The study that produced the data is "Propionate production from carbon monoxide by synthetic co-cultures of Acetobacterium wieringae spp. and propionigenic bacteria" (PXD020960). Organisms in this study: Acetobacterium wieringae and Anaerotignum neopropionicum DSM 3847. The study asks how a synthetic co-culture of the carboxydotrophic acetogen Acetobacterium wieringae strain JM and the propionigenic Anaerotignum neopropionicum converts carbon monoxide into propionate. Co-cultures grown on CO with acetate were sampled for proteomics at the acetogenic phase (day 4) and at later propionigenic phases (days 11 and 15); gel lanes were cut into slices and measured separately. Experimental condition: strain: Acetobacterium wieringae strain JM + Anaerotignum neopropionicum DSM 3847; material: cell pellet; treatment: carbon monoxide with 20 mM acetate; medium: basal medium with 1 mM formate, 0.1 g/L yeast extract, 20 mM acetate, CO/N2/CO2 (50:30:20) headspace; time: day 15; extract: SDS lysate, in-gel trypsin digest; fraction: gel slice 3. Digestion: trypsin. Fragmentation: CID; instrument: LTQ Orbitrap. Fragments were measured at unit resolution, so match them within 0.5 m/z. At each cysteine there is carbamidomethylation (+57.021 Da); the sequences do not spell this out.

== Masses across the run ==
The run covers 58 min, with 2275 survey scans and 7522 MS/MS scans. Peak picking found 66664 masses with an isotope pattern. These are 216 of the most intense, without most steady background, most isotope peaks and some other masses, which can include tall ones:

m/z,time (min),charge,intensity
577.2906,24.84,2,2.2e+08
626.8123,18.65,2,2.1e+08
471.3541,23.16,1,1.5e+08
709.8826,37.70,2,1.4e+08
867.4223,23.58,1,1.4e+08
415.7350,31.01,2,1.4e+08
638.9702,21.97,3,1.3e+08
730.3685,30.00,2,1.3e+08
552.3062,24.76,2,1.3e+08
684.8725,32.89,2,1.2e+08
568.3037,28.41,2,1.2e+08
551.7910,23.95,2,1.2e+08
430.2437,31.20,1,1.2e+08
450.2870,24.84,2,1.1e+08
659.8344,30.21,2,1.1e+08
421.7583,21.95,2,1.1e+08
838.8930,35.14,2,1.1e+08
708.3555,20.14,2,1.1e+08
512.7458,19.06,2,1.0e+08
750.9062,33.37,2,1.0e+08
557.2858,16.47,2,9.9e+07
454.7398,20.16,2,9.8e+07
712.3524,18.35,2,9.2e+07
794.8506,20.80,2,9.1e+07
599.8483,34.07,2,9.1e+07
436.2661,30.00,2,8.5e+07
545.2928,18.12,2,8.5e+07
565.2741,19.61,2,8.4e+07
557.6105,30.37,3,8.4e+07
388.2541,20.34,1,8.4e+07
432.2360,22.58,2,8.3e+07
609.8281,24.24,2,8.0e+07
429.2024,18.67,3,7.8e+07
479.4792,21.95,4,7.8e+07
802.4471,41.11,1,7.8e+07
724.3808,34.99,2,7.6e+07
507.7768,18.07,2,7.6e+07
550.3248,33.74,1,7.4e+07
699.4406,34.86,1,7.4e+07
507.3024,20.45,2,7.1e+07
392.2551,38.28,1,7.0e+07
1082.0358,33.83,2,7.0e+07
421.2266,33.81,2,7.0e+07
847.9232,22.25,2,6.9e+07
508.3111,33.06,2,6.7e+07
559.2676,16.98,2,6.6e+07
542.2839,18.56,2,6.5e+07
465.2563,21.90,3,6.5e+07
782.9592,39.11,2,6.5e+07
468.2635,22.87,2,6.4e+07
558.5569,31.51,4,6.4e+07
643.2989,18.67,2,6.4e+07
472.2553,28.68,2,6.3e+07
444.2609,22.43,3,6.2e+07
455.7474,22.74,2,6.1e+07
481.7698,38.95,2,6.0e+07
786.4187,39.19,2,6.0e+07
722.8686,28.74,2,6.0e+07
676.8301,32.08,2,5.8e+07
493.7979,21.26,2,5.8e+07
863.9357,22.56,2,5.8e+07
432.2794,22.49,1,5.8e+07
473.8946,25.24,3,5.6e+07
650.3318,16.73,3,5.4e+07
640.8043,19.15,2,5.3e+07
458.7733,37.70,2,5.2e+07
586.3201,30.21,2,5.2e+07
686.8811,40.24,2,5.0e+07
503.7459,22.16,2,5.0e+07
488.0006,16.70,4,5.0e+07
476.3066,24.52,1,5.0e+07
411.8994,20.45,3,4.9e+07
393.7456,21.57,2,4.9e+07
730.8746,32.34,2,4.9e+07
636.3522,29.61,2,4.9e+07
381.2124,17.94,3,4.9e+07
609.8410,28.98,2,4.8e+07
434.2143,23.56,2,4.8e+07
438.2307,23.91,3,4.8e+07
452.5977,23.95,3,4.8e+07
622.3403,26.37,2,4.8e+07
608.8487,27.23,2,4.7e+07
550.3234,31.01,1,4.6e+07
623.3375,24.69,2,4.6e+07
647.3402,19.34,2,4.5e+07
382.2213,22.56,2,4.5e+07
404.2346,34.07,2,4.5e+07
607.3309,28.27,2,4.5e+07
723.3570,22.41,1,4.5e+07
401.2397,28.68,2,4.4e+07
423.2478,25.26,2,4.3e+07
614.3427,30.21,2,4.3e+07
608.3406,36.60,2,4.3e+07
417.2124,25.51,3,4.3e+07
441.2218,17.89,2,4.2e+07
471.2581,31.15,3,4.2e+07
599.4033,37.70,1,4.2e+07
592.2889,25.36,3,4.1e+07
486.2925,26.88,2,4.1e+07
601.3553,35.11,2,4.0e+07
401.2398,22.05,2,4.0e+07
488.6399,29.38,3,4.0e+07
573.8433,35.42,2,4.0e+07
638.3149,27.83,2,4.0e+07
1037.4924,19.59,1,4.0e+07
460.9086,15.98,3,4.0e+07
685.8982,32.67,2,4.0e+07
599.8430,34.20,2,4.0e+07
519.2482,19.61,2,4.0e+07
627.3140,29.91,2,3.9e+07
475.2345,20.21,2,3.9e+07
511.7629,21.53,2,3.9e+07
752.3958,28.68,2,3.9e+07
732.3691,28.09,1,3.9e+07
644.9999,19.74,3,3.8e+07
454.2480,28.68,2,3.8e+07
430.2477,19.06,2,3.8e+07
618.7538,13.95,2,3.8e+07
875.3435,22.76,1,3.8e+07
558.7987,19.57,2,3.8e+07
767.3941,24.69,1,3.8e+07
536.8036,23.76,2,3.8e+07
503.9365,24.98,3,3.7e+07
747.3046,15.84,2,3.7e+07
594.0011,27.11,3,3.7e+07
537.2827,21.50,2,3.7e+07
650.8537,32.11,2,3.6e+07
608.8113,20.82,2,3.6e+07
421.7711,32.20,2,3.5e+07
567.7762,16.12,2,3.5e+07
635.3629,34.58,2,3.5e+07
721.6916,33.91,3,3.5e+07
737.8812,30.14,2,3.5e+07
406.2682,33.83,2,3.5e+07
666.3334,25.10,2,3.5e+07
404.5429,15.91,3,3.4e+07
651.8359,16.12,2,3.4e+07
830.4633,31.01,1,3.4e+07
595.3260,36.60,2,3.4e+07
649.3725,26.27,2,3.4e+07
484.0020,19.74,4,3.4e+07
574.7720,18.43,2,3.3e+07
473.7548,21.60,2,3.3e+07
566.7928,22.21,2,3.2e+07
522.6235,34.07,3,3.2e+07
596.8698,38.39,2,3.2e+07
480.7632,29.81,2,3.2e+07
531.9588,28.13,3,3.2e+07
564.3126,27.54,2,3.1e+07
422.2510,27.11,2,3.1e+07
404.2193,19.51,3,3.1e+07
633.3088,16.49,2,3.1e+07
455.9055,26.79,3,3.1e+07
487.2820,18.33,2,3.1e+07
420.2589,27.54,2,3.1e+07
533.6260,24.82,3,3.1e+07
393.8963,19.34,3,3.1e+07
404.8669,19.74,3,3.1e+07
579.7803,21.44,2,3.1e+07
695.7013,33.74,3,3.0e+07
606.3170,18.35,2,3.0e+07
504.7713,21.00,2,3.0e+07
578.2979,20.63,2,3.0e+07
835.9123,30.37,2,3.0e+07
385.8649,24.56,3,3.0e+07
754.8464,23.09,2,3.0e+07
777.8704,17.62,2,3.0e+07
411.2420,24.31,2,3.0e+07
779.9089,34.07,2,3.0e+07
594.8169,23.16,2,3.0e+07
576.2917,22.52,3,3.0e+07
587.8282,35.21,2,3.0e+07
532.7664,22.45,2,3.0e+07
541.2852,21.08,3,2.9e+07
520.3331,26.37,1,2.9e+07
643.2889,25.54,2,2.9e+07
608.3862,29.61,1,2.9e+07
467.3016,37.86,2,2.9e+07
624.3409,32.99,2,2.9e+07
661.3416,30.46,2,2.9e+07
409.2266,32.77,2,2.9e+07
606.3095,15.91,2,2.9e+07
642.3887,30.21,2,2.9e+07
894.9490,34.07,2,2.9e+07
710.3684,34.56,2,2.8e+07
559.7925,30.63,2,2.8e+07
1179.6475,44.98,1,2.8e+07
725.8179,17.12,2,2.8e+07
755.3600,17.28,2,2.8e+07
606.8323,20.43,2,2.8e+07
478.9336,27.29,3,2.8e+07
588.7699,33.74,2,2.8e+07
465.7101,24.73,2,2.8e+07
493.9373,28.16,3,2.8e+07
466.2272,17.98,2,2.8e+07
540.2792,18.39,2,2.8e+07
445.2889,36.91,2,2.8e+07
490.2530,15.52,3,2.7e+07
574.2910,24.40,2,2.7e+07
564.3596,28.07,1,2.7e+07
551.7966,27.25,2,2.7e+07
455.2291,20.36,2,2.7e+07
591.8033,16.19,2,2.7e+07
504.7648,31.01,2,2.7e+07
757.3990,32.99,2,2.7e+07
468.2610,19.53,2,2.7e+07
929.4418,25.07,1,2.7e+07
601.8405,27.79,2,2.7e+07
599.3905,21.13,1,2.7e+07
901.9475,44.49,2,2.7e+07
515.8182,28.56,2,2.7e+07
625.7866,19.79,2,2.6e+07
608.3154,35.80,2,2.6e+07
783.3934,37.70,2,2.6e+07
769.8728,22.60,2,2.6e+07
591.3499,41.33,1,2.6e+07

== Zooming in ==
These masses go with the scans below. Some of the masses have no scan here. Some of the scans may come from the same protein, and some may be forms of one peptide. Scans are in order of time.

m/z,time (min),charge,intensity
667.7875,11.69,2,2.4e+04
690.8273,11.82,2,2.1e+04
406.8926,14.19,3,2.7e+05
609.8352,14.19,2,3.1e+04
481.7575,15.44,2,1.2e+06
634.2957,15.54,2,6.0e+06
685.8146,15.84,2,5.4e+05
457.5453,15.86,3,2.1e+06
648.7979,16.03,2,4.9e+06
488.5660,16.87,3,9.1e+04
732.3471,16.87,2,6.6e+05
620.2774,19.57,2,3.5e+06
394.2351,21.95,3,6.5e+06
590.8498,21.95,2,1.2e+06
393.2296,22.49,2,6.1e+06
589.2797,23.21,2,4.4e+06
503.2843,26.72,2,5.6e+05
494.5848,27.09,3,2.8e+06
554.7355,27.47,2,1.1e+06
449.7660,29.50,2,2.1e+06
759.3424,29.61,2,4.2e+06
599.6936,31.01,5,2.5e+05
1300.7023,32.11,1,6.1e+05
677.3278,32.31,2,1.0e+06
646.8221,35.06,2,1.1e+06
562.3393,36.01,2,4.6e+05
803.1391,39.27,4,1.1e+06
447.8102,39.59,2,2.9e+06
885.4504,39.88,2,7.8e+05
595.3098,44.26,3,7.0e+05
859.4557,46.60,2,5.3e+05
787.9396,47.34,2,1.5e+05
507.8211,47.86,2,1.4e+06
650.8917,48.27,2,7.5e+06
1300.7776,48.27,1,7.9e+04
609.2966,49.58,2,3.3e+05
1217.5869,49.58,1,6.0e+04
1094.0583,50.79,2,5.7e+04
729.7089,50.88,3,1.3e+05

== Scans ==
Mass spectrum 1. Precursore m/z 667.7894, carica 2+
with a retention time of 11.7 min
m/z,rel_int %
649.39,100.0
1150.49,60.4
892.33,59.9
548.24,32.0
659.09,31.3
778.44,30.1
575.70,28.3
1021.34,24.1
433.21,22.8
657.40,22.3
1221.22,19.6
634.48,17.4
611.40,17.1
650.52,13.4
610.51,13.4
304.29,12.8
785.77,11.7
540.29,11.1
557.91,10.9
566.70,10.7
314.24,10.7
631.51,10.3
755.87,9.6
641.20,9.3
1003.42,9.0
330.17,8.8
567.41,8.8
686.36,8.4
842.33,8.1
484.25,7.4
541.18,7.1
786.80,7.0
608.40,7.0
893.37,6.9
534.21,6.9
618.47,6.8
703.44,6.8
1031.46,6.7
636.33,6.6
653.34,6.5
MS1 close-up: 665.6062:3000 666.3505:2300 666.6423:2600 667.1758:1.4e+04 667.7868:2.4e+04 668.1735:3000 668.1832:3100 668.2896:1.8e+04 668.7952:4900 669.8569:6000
Fragment ions: 304.29 y2, 314.24 b3, 433.21 y3, 540.29 b5-NH3, 548.24 y4, 575.70 y9²⁺, 611.40 y10²⁺, 649.39 y5, 650.52 y5 iso1, 659.09 prec-H2O²⁺, 686.36 b6, 778.44 y6, 892.33 y7, 893.37 y7 iso1, 1003.42 y8-H2O or a9, 1021.34 y8, 1031.46 b9, 1150.49 y9
Plausible peptides:
1) IAEENETDEER: 99%

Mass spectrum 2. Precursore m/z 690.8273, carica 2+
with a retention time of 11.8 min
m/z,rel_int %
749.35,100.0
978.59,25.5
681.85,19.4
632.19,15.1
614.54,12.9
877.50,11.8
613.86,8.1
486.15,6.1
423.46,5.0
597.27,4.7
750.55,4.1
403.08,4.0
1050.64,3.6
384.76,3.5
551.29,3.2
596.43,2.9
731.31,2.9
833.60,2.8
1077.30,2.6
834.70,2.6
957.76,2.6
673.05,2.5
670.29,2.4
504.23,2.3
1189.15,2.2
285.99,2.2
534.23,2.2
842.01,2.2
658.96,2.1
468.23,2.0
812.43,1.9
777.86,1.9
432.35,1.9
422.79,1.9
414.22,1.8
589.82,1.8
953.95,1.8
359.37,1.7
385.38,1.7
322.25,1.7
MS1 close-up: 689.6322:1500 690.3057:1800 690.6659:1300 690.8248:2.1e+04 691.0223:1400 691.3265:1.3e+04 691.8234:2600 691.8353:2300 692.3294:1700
Fragment ions: 285.99 b3-H2O, 322.25 y2, 403.08 b4, 486.15 b5-H2O, 504.23 b5, 534.23 y4-NH3, 551.29 y4, 632.19 b6, 681.85 prec-H2O²⁺, 731.31 y6-H2O, 749.35 y6, 812.43 b8-H2O, 877.50 y7, 978.59 y8
Plausible peptides:
1) SDTVTQPTQTM(+15.99)R: 99%

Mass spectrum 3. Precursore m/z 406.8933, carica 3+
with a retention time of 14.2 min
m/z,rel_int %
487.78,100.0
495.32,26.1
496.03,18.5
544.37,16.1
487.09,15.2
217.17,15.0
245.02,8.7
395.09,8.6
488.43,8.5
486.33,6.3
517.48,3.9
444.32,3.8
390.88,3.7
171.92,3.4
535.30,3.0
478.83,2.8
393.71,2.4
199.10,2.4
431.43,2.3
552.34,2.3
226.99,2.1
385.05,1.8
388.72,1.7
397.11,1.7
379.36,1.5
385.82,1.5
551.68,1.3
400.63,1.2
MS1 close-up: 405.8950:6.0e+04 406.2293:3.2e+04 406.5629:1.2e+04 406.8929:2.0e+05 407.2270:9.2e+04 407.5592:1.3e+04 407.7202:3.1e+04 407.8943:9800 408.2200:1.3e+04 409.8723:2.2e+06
Fragment ions: 217.17 a2 or b4²⁺, 245.02 b2, 444.32 y8²⁺, 478.83 y9-H2O²⁺, 486.33 b5-H2O, 487.78 y9²⁺, 544.37 y10²⁺
Plausible peptides:
1) MISTAQGNIKR: 90%

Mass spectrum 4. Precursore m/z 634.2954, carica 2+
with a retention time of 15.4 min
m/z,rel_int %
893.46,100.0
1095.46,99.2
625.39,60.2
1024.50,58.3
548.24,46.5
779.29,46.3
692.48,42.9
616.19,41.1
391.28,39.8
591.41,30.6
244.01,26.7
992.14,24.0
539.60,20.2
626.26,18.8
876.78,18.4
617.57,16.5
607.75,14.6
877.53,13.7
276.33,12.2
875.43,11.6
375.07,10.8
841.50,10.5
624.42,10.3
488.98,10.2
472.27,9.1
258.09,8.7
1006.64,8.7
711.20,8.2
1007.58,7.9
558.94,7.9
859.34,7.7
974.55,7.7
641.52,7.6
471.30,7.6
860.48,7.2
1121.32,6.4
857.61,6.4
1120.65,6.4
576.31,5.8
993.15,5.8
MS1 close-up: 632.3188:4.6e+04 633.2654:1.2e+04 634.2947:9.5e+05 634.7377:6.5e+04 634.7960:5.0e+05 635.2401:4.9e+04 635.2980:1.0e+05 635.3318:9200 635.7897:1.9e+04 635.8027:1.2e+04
Fragment ions: 244.01 b3, 258.09 y2-H2O, 276.33 y2, 375.07 b4, 391.28 y3, 471.30 b5-H2O, 472.27 b5-NH3, 488.98 b5, 548.24 y10²⁺, 576.31 b6, 591.41 y5, 625.39 prec-H2O²⁺, 692.48 y6, 779.29 y7, 859.34 b9-H2O, 875.43 y8-H2O, 893.46 y8, 974.55 b10-H2O, 1024.50 y9, 1095.46 y10, 1121.32 b11
Plausible peptides:
1) TAAMNSTSIDEK: 99%

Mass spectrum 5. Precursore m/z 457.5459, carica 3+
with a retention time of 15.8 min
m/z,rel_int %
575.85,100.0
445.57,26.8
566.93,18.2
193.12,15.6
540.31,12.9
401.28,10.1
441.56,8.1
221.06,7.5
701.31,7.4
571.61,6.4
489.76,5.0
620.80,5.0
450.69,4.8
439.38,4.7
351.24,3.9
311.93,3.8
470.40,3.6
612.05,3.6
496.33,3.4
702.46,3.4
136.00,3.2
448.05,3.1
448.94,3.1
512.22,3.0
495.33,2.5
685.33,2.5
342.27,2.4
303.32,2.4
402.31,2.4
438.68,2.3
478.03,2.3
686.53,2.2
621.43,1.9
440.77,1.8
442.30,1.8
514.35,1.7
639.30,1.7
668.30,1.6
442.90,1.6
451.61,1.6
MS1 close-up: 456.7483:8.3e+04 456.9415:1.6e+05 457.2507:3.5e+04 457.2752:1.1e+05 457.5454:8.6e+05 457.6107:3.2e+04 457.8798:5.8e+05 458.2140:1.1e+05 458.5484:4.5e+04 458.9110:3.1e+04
Fragment ions: 136.00 imm. Y, 193.12 a2, 221.06 b2, 489.76 y8²⁺, 496.33 y4, 512.22 b5-H2O, 540.31 y9²⁺, 566.93 y10-H2O²⁺, 575.85 y10²⁺
Plausible peptides:
1) GYATHESETFTK: 90%

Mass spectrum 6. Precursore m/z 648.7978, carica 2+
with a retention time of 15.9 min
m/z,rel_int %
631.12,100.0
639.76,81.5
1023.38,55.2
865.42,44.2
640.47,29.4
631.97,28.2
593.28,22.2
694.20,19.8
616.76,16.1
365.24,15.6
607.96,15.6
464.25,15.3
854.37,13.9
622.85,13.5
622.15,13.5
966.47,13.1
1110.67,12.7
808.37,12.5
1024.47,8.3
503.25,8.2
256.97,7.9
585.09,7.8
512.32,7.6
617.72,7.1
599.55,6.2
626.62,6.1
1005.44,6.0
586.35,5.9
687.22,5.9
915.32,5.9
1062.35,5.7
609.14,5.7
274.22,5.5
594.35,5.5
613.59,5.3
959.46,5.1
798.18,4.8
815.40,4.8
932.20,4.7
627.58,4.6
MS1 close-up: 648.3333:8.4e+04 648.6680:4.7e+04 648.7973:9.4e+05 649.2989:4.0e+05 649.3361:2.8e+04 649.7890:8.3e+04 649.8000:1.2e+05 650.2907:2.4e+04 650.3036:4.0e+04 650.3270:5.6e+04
Fragment ions: 274.22 b2, 365.24 y3, 464.25 y4, 503.25 y10-H2O²⁺, 512.32 y10²⁺, 586.35 b6-NH3, 593.28 y5, 594.35 y5 iso1, 639.76 prec-H2O²⁺, 687.22 b7-NH3, 694.20 y6, 808.37 y7, 815.40 b8-H2O, 865.42 y8, 915.32 b9-NH3, 966.47 y9, 1005.44 y10-H2O, 1023.38 y10, 1024.47 y10 iso1, 1062.35 b10-NH3, 1110.67 y11
Plausible peptides:
1) WSGTGNTEVM(+15.99)AK: 99%

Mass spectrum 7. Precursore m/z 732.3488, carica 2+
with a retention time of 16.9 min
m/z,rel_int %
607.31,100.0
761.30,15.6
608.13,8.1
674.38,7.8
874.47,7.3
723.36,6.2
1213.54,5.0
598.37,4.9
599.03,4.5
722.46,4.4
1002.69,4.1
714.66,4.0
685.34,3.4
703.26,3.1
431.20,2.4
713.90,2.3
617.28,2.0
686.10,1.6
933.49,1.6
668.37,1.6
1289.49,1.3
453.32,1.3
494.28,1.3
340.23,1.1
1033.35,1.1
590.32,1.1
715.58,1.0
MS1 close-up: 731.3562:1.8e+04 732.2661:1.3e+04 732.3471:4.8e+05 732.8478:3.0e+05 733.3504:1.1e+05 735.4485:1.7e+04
Fragment ions: 431.20 y3, 598.37 y11-H2O²⁺, 607.31 y11²⁺, 617.28 y5, 674.38 y6, 685.34 b6-H2O, 703.26 b6, 723.36 prec-H2O²⁺, 761.30 y7, 874.47 y8, 1033.35 b10, 1213.54 y11, 1289.49 b12
Plausible peptides:
1) SYPNQLSGGEQQR: 99%

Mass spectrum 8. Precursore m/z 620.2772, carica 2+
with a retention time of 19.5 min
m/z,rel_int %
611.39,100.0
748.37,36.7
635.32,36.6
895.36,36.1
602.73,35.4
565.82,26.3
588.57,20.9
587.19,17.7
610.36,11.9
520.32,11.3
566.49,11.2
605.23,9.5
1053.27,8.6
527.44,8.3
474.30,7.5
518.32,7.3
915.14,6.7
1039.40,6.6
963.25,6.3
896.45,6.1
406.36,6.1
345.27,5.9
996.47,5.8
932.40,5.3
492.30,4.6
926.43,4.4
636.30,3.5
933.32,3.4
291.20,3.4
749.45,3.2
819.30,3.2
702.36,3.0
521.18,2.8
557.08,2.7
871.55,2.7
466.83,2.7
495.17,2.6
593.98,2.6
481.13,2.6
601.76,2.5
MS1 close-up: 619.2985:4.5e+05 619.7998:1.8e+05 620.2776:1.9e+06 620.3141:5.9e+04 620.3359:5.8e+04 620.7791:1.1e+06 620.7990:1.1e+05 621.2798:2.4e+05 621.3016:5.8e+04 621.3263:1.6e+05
Fragment ions: 291.20 y3, 345.27 b4, 406.36 y4, 474.30 b5-H2O, 492.30 b5, 520.32 y5, 521.18 y5 iso1, 527.44 y10²⁺, 587.19 b6-H2O, 605.23 b6, 611.39 prec-H2O²⁺, 635.32 y6, 636.30 y6 iso1, 702.36 b7-H2O, 748.37 y7, 749.45 y7 iso1, 895.36 y8, 896.45 y8 iso1, 932.40 b9-NH3, 933.32 b9-NH3 iso1, 996.47 y9, 1053.27 y10
Plausible peptides:
1) GEGTFIDNDGSK: 99%

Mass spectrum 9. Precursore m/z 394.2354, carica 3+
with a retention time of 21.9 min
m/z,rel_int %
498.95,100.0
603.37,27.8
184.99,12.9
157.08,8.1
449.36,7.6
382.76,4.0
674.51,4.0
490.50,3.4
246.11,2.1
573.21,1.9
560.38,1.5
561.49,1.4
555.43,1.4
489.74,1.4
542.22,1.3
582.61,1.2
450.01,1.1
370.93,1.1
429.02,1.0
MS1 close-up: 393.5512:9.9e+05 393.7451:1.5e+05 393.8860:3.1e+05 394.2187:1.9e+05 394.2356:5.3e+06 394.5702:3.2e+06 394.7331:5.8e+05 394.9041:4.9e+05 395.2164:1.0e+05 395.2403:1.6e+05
Fragment ions: 157.08 a2, 184.99 b2, 382.76 y7-H2O²⁺, 449.36 y8²⁺, 498.95 y9²⁺
Plausible peptides:
1) ALVDEAPKPLK: 90%

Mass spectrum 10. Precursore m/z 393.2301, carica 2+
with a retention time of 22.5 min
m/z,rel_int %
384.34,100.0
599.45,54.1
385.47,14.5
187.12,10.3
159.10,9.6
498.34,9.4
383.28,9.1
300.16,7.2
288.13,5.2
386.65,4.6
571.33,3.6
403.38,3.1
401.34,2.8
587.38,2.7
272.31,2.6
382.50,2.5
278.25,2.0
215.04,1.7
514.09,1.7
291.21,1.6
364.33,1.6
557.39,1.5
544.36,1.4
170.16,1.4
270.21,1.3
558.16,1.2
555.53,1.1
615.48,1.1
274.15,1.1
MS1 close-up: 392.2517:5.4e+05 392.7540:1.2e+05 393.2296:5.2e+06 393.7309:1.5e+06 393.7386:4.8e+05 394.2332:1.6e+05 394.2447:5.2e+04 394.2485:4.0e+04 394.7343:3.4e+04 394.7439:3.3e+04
Fragment ions: 288.13 y2, 383.28 b4-H2O, 384.34 prec-H2O²⁺, 401.34 b4, 498.34 b5
Plausible peptides:
1) ALESPLR: 60%

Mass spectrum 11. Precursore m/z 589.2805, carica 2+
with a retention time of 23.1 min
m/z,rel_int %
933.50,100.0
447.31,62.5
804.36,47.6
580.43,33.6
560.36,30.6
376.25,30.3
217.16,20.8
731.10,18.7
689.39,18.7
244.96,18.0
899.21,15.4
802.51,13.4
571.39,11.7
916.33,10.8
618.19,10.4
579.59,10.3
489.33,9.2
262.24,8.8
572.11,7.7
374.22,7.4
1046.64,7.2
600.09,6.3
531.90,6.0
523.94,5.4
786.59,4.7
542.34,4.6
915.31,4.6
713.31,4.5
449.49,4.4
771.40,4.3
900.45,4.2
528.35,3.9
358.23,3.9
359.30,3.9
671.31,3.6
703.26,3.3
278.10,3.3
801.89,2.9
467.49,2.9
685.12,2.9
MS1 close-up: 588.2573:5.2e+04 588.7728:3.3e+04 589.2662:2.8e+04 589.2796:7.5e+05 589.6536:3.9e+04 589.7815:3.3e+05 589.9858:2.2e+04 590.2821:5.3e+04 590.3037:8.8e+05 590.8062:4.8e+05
Fragment ions: 217.16 a2, 244.96 b2, 262.24 y2, 358.23 y3-H2O, 374.22 b3, 376.25 y3, 447.31 y4, 467.49 y8²⁺, 489.33 b4, 523.94 y9²⁺, 542.34 y5-H2O, 560.36 y5, 580.43 prec-H2O²⁺, 618.19 b5, 671.31 y6-H2O, 689.39 y6, 713.31 b6-H2O, 731.10 b6, 786.59 y7-H2O, 802.51 b7, 804.36 y7, 916.33 b8, 933.50 y8, 1046.64 y9
Plausible peptides:
1) MLEDEIANSR: 99%

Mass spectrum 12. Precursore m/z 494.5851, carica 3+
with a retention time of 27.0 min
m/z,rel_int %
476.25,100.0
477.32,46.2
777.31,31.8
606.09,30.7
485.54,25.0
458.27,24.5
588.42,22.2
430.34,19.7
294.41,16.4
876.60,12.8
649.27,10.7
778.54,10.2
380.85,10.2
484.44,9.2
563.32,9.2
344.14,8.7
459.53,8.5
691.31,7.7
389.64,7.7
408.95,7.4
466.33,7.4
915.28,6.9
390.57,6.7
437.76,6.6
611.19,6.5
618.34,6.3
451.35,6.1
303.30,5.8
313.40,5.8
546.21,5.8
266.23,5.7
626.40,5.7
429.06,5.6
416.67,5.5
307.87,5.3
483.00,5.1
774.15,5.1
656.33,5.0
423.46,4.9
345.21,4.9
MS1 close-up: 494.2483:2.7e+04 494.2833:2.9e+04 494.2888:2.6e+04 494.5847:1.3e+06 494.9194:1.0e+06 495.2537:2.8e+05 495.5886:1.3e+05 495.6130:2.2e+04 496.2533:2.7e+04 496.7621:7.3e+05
Fragment ions: 344.14 y7-H2O²⁺, 458.27 b8-H2O²⁺, 546.21 b10²⁺, 606.09 y6, 777.31 b6, 876.60 b7
Plausible peptides:
1) KQPFFEVGSASER: 80%

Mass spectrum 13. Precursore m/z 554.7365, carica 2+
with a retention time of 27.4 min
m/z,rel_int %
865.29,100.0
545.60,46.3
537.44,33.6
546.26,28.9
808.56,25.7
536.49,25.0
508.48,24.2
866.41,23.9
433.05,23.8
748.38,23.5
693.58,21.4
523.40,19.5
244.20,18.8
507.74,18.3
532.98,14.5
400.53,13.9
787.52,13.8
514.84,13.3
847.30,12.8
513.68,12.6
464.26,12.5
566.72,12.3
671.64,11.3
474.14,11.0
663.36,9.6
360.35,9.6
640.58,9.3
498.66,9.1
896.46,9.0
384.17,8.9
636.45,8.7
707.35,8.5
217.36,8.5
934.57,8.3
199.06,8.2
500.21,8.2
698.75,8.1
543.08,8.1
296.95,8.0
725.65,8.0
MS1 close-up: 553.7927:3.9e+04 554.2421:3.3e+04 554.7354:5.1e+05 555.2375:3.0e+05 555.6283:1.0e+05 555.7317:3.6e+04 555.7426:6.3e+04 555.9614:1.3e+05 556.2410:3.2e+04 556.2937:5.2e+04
Fragment ions: 244.20 b2, 508.48 y3, 545.60 prec-H2O²⁺, 636.45 y4, 693.58 y5, 787.52 b7, 808.56 y6, 865.29 y7, 866.41 y7 iso1, 934.57 b8
Plausible peptides:
1) GWGDGQWM(+15.99)R: 95%

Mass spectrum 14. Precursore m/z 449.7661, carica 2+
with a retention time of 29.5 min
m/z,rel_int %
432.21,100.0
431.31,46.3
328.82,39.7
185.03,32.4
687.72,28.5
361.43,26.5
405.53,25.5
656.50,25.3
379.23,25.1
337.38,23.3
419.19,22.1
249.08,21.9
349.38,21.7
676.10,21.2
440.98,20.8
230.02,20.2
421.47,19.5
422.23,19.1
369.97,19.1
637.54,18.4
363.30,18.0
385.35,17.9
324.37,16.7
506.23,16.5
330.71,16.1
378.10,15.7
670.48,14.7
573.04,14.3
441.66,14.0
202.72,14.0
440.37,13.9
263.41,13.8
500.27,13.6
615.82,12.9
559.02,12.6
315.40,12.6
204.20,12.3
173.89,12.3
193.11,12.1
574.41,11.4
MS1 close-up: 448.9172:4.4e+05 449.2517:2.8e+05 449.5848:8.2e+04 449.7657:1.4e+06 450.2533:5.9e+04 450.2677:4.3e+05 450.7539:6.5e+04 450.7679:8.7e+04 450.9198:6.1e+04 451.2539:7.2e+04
Fragment ions: 328.82 y5²⁺, 440.98 prec-H2O²⁺, 500.27 y4, 656.50 y5
Plausible peptides:
1) KNRPLDR: 50%

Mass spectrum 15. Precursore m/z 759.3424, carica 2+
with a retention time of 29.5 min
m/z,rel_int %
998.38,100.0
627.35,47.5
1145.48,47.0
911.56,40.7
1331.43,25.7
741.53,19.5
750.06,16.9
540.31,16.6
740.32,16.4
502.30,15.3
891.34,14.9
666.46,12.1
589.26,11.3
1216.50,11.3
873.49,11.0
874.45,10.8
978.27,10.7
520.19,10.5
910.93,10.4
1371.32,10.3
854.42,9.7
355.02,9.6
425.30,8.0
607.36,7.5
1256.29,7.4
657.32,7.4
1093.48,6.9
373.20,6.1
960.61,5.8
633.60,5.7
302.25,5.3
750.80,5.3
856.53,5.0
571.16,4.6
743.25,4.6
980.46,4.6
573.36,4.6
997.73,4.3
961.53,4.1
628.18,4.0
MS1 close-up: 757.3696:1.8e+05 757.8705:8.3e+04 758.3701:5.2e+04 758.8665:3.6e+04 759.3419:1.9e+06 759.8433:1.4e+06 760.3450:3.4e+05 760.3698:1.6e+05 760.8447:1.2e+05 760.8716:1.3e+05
Fragment ions: 302.25 b3, 355.02 b4-H2O, 373.20 b4, 425.30 y3, 502.30 b5-H2O, 520.19 b5, 540.31 y4, 573.36 y10²⁺, 589.26 b6-H2O, 607.36 b6, 627.35 y5, 628.18 y5 iso1, 657.32 y12-H2O²⁺, 666.46 y12²⁺, 740.32 y6, 750.06 prec-H2O²⁺, 854.42 y7, 873.49 b9-H2O, 891.34 b9, 911.56 y8, 978.27 b10, 980.46 y9-H2O, 998.38 y9, 1093.48 b11, 1145.48 y10, 1216.50 y11, 1256.29 b12, 1331.43 y12, 1371.32 b13
Plausible peptides:
1) SVDAFSGNISDYDK: 99%

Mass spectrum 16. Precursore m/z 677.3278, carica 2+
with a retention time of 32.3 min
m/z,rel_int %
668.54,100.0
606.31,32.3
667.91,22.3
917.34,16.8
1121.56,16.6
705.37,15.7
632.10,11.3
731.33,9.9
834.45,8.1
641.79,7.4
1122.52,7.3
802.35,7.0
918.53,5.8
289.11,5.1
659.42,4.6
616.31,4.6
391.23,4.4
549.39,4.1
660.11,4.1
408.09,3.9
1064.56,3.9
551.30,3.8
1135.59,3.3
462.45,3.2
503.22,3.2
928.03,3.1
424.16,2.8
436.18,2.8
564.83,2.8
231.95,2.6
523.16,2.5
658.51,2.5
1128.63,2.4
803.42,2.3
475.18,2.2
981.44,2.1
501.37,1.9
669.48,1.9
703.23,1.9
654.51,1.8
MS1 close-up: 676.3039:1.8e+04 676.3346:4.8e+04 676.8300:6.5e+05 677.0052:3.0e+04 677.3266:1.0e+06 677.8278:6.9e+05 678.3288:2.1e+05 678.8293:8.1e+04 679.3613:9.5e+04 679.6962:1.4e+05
Fragment ions: 391.23 y3, 503.22 b4-NH3, 549.39 y5, 564.83 y10²⁺, 606.31 y6, 668.54 prec-H2O²⁺, 705.37 y7, 731.33 b6-NH3, 834.45 y8, 981.44 y9, 1128.63 y10
Plausible peptides:
1) QPFFEVGSASER: 99%

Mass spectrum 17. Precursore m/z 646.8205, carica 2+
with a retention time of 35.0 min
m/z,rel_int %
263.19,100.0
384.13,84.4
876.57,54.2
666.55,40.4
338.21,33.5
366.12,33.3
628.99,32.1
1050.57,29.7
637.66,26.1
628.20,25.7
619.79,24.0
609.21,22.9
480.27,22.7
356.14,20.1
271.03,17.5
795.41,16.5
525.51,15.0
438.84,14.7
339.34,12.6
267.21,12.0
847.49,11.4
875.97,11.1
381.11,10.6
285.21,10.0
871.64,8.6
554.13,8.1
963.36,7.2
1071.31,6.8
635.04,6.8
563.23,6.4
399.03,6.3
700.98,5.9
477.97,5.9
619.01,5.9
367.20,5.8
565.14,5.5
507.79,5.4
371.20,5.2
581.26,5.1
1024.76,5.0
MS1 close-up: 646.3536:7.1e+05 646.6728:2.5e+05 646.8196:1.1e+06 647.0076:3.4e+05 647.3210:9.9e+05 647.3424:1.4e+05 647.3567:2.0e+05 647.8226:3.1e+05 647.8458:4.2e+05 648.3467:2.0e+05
Fragment ions: 399.03 b4-H2O, 438.84 y8²⁺, 480.27 y4, 609.21 y5, 637.66 prec-H2O²⁺, 666.55 y6, 795.41 b8-H2O, 876.57 y8, 963.36 y9, 1050.57 y10
Plausible peptides:
1) ELSSPLGEFEGK: 95%

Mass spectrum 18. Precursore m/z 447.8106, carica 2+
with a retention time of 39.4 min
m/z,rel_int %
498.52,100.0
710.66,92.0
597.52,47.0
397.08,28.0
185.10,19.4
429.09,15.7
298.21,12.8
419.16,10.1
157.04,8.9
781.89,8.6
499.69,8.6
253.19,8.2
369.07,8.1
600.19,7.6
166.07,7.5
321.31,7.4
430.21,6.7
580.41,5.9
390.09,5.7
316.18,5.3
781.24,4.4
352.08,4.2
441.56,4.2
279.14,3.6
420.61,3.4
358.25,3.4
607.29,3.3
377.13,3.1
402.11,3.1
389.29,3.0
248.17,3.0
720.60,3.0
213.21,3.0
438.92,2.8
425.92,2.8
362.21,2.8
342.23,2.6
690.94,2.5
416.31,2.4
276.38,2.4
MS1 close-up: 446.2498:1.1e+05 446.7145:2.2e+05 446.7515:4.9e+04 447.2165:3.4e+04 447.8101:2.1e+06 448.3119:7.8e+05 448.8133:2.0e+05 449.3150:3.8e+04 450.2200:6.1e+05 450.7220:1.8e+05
Fragment ions: 157.04 a2 or y1-H2O, 185.10 b2, 298.21 b3, 438.92 prec-H2O²⁺, 498.52 y4, 499.69 y4 iso1, 580.41 y5-NH3, 597.52 y5, 607.29 b6, 710.66 y6, 720.60 b7
Plausible peptides:
1) IAIVPILR: 99%

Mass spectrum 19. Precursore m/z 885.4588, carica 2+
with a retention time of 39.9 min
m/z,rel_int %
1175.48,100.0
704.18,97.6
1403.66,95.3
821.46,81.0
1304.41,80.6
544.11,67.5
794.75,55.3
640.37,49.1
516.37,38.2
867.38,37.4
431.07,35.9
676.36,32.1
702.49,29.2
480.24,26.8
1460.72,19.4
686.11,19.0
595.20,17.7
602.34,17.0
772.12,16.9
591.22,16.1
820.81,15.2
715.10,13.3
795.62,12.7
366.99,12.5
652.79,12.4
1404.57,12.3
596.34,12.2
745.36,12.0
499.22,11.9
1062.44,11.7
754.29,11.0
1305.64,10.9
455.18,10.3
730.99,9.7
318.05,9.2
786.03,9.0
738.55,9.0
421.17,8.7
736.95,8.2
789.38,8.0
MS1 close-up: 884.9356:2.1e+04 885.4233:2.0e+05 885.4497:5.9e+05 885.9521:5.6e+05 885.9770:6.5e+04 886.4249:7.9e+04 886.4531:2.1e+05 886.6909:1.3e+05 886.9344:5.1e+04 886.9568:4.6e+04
Fragment ions: 366.99 y3, 421.17 b4, 595.20 y5, 652.79 b12²⁺, 702.49 b13²⁺, 730.99 b14²⁺, 789.38 b8, 794.75 b15²⁺, 821.46 y7, 1062.44 b10, 1175.48 b11, 1304.41 b12, 1403.66 b13, 1404.57 b13 iso1, 1460.72 b14
Plausible peptides:
1) IAVHPGDVCLIEVGQY: 90%

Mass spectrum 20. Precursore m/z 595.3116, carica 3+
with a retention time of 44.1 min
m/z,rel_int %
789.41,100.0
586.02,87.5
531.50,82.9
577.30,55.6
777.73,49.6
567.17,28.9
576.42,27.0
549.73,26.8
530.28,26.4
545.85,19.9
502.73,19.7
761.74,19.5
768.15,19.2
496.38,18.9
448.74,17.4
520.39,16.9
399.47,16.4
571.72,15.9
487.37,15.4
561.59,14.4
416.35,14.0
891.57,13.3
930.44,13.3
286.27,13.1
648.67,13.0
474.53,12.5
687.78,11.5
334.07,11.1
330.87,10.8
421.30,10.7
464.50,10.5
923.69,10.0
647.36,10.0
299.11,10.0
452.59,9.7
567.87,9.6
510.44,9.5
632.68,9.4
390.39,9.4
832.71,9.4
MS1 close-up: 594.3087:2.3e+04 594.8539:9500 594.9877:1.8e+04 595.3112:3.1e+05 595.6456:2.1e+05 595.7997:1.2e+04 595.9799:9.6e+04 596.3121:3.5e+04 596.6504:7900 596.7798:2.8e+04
Fragment ions: nothing assigned
Plausible peptides: no confident match

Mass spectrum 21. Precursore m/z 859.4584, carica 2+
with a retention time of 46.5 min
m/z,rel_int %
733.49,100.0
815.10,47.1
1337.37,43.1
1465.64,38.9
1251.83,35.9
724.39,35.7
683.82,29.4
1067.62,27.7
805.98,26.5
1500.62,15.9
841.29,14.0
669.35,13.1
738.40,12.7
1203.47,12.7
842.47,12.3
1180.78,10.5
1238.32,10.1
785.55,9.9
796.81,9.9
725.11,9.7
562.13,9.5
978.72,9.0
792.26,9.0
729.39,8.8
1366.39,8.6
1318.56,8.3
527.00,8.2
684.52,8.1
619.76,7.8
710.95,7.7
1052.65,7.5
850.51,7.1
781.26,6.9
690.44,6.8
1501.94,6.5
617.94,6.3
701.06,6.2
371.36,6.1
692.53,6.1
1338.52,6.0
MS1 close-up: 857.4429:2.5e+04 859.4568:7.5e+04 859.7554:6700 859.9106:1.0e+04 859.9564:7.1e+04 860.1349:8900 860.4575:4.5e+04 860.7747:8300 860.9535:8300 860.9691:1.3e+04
Fragment ions: 683.82 b13²⁺, 733.49 b14²⁺, 738.40 b7, 815.10 b15²⁺, 850.51 prec-H2O²⁺, 1067.62 b10, 1180.78 b11, 1251.83 b12, 1318.56 y12, 1465.64 b14
Plausible peptides:
1) KSPSPQLDTILADVYA: 99%

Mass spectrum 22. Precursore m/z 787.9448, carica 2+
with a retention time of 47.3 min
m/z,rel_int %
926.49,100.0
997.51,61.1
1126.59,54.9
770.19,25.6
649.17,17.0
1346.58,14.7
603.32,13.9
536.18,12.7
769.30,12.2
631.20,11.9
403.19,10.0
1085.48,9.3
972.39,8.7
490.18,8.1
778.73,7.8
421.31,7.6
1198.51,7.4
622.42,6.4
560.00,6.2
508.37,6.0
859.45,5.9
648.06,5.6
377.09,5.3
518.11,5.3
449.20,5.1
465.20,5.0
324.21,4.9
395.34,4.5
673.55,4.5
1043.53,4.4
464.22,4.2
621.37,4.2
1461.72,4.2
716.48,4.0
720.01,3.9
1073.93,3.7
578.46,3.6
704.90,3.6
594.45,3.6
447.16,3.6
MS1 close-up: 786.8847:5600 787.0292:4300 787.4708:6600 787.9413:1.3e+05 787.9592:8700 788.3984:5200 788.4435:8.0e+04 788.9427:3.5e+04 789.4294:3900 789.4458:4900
Fragment ions: 377.09 y3, 449.20 b4, 464.22 y8²⁺, 490.18 y4, 560.00 b5-H2O, 603.32 y5, 631.20 b6-H2O, 649.17 b6, 716.48 y6, 859.45 b8, 926.49 y8, 972.39 b9, 997.51 y9, 1085.48 b10, 1126.59 y10, 1198.51 b11, 1346.58 y12, 1461.72 y13
Plausible peptides:
1) IDGYEAPIILLTEK: 90%

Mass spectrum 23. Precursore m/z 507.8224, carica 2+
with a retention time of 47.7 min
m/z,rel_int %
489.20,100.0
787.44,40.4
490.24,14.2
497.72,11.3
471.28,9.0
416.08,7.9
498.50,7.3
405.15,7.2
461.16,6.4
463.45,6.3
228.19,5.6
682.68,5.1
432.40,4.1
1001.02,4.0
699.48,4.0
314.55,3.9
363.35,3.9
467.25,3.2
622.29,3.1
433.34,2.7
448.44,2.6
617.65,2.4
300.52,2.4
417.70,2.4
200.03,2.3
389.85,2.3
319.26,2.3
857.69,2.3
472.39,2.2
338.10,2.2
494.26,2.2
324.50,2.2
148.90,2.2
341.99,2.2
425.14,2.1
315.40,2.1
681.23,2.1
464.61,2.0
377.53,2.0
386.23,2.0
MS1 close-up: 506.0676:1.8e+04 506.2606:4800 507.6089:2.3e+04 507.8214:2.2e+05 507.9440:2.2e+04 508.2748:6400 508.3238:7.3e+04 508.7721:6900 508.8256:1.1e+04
Fragment ions: nothing assigned
Plausible peptides: unidentified

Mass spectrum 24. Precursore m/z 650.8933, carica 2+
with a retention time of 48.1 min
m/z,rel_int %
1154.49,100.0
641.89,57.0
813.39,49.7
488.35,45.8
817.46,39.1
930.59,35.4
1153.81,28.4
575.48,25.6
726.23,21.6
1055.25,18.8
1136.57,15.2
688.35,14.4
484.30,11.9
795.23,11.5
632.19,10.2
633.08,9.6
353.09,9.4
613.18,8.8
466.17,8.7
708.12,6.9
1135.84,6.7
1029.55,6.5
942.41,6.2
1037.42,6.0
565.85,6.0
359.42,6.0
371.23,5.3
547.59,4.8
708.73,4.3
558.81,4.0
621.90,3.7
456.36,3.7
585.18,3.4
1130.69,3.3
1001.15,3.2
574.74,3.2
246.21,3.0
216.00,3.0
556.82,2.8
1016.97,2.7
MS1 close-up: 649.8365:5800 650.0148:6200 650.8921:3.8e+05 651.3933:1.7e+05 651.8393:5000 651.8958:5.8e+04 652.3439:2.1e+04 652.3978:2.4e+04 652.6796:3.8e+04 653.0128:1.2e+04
Fragment ions: 246.21 y2, 353.09 b4-H2O, 359.42 y3, 371.23 b4, 456.36 a5, 466.17 b5-H2O, 484.30 b5, 488.35 y4, 556.82 y10-H2O²⁺, 565.85 y10²⁺, 575.48 y5, 613.18 b6, 641.89 prec-H2O²⁺, 688.35 y6, 726.23 b7, 795.23 b8-H2O, 813.39 b8, 817.46 y7, 930.59 y8, 942.41 b9, 1029.55 y9, 1037.42 b10-H2O, 1055.25 b10, 1130.69 y10, 1136.57 b11-H2O, 1154.49 b11
Plausible peptides:
1) GLTVLELSELVK: 99%

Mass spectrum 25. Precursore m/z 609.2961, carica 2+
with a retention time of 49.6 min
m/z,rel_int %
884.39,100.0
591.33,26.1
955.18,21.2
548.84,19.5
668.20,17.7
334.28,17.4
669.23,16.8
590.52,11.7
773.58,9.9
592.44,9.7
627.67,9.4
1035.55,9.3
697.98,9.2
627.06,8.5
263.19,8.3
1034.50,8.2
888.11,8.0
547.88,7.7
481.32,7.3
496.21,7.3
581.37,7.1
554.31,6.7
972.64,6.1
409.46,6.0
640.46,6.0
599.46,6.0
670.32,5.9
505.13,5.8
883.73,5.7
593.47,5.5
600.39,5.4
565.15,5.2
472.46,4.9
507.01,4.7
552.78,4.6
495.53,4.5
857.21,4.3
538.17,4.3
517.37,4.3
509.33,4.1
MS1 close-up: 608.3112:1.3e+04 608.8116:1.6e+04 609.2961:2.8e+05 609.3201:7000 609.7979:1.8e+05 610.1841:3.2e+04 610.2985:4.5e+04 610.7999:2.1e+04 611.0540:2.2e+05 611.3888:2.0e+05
Fragment ions: 263.19 y2, 334.28 y3, 591.33 y5, 592.44 y5 iso1, 627.06 b6, 884.39 b8, 888.11 y8, 1034.50 b10-H2O
Plausible peptides:
1) TDLPAEAWAPF: 98%

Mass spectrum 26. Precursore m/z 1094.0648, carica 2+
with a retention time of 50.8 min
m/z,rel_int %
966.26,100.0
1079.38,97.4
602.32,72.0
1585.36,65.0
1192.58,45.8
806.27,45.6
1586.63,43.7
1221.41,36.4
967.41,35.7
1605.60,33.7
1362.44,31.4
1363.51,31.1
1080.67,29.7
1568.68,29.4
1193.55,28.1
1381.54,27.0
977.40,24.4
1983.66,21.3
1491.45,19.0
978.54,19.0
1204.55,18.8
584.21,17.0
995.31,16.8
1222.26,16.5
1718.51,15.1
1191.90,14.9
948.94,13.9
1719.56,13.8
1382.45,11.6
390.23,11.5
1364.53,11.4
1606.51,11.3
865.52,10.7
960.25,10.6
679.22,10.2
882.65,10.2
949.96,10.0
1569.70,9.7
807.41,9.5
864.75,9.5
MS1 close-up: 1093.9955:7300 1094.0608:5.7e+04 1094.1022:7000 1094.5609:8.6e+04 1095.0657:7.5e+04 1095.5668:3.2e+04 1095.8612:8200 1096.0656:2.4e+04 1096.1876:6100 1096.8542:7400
Fragment ions: 390.23 y4, 602.32 y6, 679.22 b7-NH3, 806.27 y8, 807.41 y8 iso1, 966.26 y9, 967.41 y9 iso1, 977.40 b10-H2O, 978.54 b10-H2O iso1, 995.31 b10, 1079.38 y10, 1192.58 y11, 1193.55 y11 iso1, 1204.55 b12-NH3, 1221.41 b12, 1222.26 b12 iso1, 1362.44 y13, 1363.51 y13 iso1, 1381.54 b13, 1382.45 b13 iso1, 1491.45 y14, 1568.68 b15-NH3, 1569.70 b15-NH3 iso1, 1585.36 b15, 1605.60 y15, 1606.51 y15 iso1, 1718.51 y16, 1719.56 y16 iso1, 1983.66 b19
Plausible peptides:
1) AGINLLNEGLIICGFPDADGK: 99%

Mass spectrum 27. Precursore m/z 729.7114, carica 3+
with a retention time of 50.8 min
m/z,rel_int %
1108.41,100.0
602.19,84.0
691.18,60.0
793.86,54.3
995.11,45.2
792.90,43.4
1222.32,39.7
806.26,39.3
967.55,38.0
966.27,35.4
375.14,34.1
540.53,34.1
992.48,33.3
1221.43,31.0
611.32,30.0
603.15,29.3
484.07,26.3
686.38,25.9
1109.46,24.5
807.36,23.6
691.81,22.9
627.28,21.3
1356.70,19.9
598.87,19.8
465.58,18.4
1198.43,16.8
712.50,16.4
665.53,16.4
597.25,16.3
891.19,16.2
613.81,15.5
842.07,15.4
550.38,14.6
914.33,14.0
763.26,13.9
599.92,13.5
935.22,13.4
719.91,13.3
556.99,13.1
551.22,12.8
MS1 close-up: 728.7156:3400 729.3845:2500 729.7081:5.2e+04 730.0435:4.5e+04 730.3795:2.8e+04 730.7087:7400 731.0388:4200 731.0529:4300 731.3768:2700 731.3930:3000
The same neutral mass as scan 26, at another charge and at about the same time. The peaks in common include scan 26's b12, y6, y8 and y9.
Fragment ions: 375.14 y7²⁺, 540.53 y10²⁺, 597.25 y11²⁺, 602.19 y6, 603.15 y6 iso1, 611.32 b12²⁺, 691.18 b13²⁺, 719.91 b14²⁺, 793.86 b15²⁺, 806.26 y8, 807.36 y8 iso1, 842.07 b16²⁺, 935.22 b18²⁺, 966.27 y9, 992.48 b19²⁺, 1108.41 b11, 1109.46 b11 iso1, 1221.43 b12
Plausible peptides:
1) AGINLLNEGLIICGFPDADGK: 90%

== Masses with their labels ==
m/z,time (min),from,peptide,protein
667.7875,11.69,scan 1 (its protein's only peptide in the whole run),IAEENETDEER,AtpZ/AtpI family protein (A0ABY6HF89) (rests on one peptide)
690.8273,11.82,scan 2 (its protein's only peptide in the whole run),SDTVTQPTQTM(+15.99)R,ltaA (rests on one peptide)
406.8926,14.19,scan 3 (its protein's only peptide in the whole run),MISTAQGNIKR,PPC domain-containing protein (A0A136WCY1) (rests on one peptide)
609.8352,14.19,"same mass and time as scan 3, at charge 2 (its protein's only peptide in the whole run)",MISTAQGNIKR,PPC domain-containing protein (A0A136WCY1) (rests on one peptide)
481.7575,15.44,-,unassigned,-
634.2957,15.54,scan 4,TAAMNSTSIDEK,LemA family protein (A0A1F2PG20)
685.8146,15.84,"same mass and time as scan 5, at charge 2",GYATHESETFTK,LemA family protein (A0A1F2PG20)
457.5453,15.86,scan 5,GYATHESETFTK,LemA family protein (A0A1F2PG20)
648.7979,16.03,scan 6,WSGTGNTEVM(+15.99)AK,Flavodoxin (A0A136WCU3)
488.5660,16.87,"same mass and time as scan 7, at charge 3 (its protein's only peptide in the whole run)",SYPNQLSGGEQQR,Cell division ATP-binding protein FtsE (A0A136WC93) (rests on one peptide)
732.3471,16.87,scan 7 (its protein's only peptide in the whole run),SYPNQLSGGEQQR,Cell division ATP-binding protein FtsE (A0A136WC93) (rests on one peptide)
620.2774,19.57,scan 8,GEGTFIDNDGSK,Cupin domain protein (A0A136WDP8)
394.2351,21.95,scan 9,ALVDEAPKPLK,rplL
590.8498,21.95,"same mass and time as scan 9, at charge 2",ALVDEAPKPLK,rplL
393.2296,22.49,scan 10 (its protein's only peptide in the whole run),ALESPLR (uncertain),"groL, if the peptide is right (rests on one peptide)"
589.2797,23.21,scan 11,MLEDEIANSR,LemA family protein (A0A1F2PG20)
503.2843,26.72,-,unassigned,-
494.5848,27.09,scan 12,KQPFFEVGSASER (uncertain),"LemA family protein (A0A1F2PG20), if the peptide is right"
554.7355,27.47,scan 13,GWGDGQWM(+15.99)R,Flavodoxin (A0A136WCU3)
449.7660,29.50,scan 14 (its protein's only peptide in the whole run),KNRPLDR (only a guess),"larC, if the peptide is right (rests on one peptide)"
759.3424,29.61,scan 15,SVDAFSGNISDYDK,Flavodoxin (A0A136WCU3)
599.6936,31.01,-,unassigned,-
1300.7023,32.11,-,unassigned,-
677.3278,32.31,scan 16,QPFFEVGSASER,LemA family protein (A0A1F2PG20)
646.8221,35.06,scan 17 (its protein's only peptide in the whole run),ELSSPLGEFEGK,Putative redox-active protein (A0A136WID2) (rests on one peptide)
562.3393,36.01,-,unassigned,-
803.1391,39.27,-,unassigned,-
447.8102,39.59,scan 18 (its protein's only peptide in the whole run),IAIVPILR,upp (rests on one peptide)
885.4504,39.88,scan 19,IAVHPGDVCLIEVGQY,Cupin domain protein (A0A136WDP8)
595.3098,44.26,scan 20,unassigned,-
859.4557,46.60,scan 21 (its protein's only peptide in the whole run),KSPSPQLDTILADVYA,Thiamine pyrophosphate-dependent dehydrogenase E1 component subunit alpha (A0ABY6HIT1) (rests on one peptide)
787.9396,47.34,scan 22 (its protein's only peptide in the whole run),IDGYEAPIILLTEK,D-alanyl-D-alanine dipeptidase (A0ABY6HF99) (rests on one peptide)
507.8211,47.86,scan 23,unassigned,-
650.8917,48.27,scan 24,GLTVLELSELVK,rplL
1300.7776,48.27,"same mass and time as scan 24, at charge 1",GLTVLELSELVK,rplL
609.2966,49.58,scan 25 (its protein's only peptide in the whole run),TDLPAEAWAPF,Methylcobalamin:coenzyme M methyltransferase (A0A1F2PEI6) (rests on one peptide)
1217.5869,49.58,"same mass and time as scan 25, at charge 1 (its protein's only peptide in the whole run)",TDLPAEAWAPF,Methylcobalamin:coenzyme M methyltransferase (A0A1F2PEI6) (rests on one peptide)
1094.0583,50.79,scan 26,AGINLLNEGLIICGFPDADGK,Flavodoxin (A0A136WCU3)
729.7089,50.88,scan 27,AGINLLNEGLIICGFPDADGK,Flavodoxin (A0A136WCU3)

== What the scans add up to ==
- Scans 4, 5, 11 and 16: 4 peptides of LemA family protein (ACWI_27790, A0A1F2PG20, Acetobacterium wieringae). These scans cover residues 59-70, 76-87, 126-135 and 166-177 of its 185 residues. Scan 12 may belong here too.
- Scans 6, 13, 15, 26 and 27: 4 peptides of Flavodoxin (CLNEO_22200, A0A136WCU3, Anaerotignum neopropionicum). These scans cover residues 8-19, 33-46, 87-95 and 104-124 of its 137 residues.
- Scans 8 and 19: 2 peptides of Cupin domain protein (CLNEO_21550, A0A136WDP8, Anaerotignum neopropionicum). These scans cover residues 66-93 of its 116 residues.
- Scans 9 and 24: 2 peptides of Large ribosomal subunit protein bL12 (rplL, A0A1F2PDB3, Acetobacterium wieringae). These scans cover residues 15-26 and 92-102 of its 127 residues.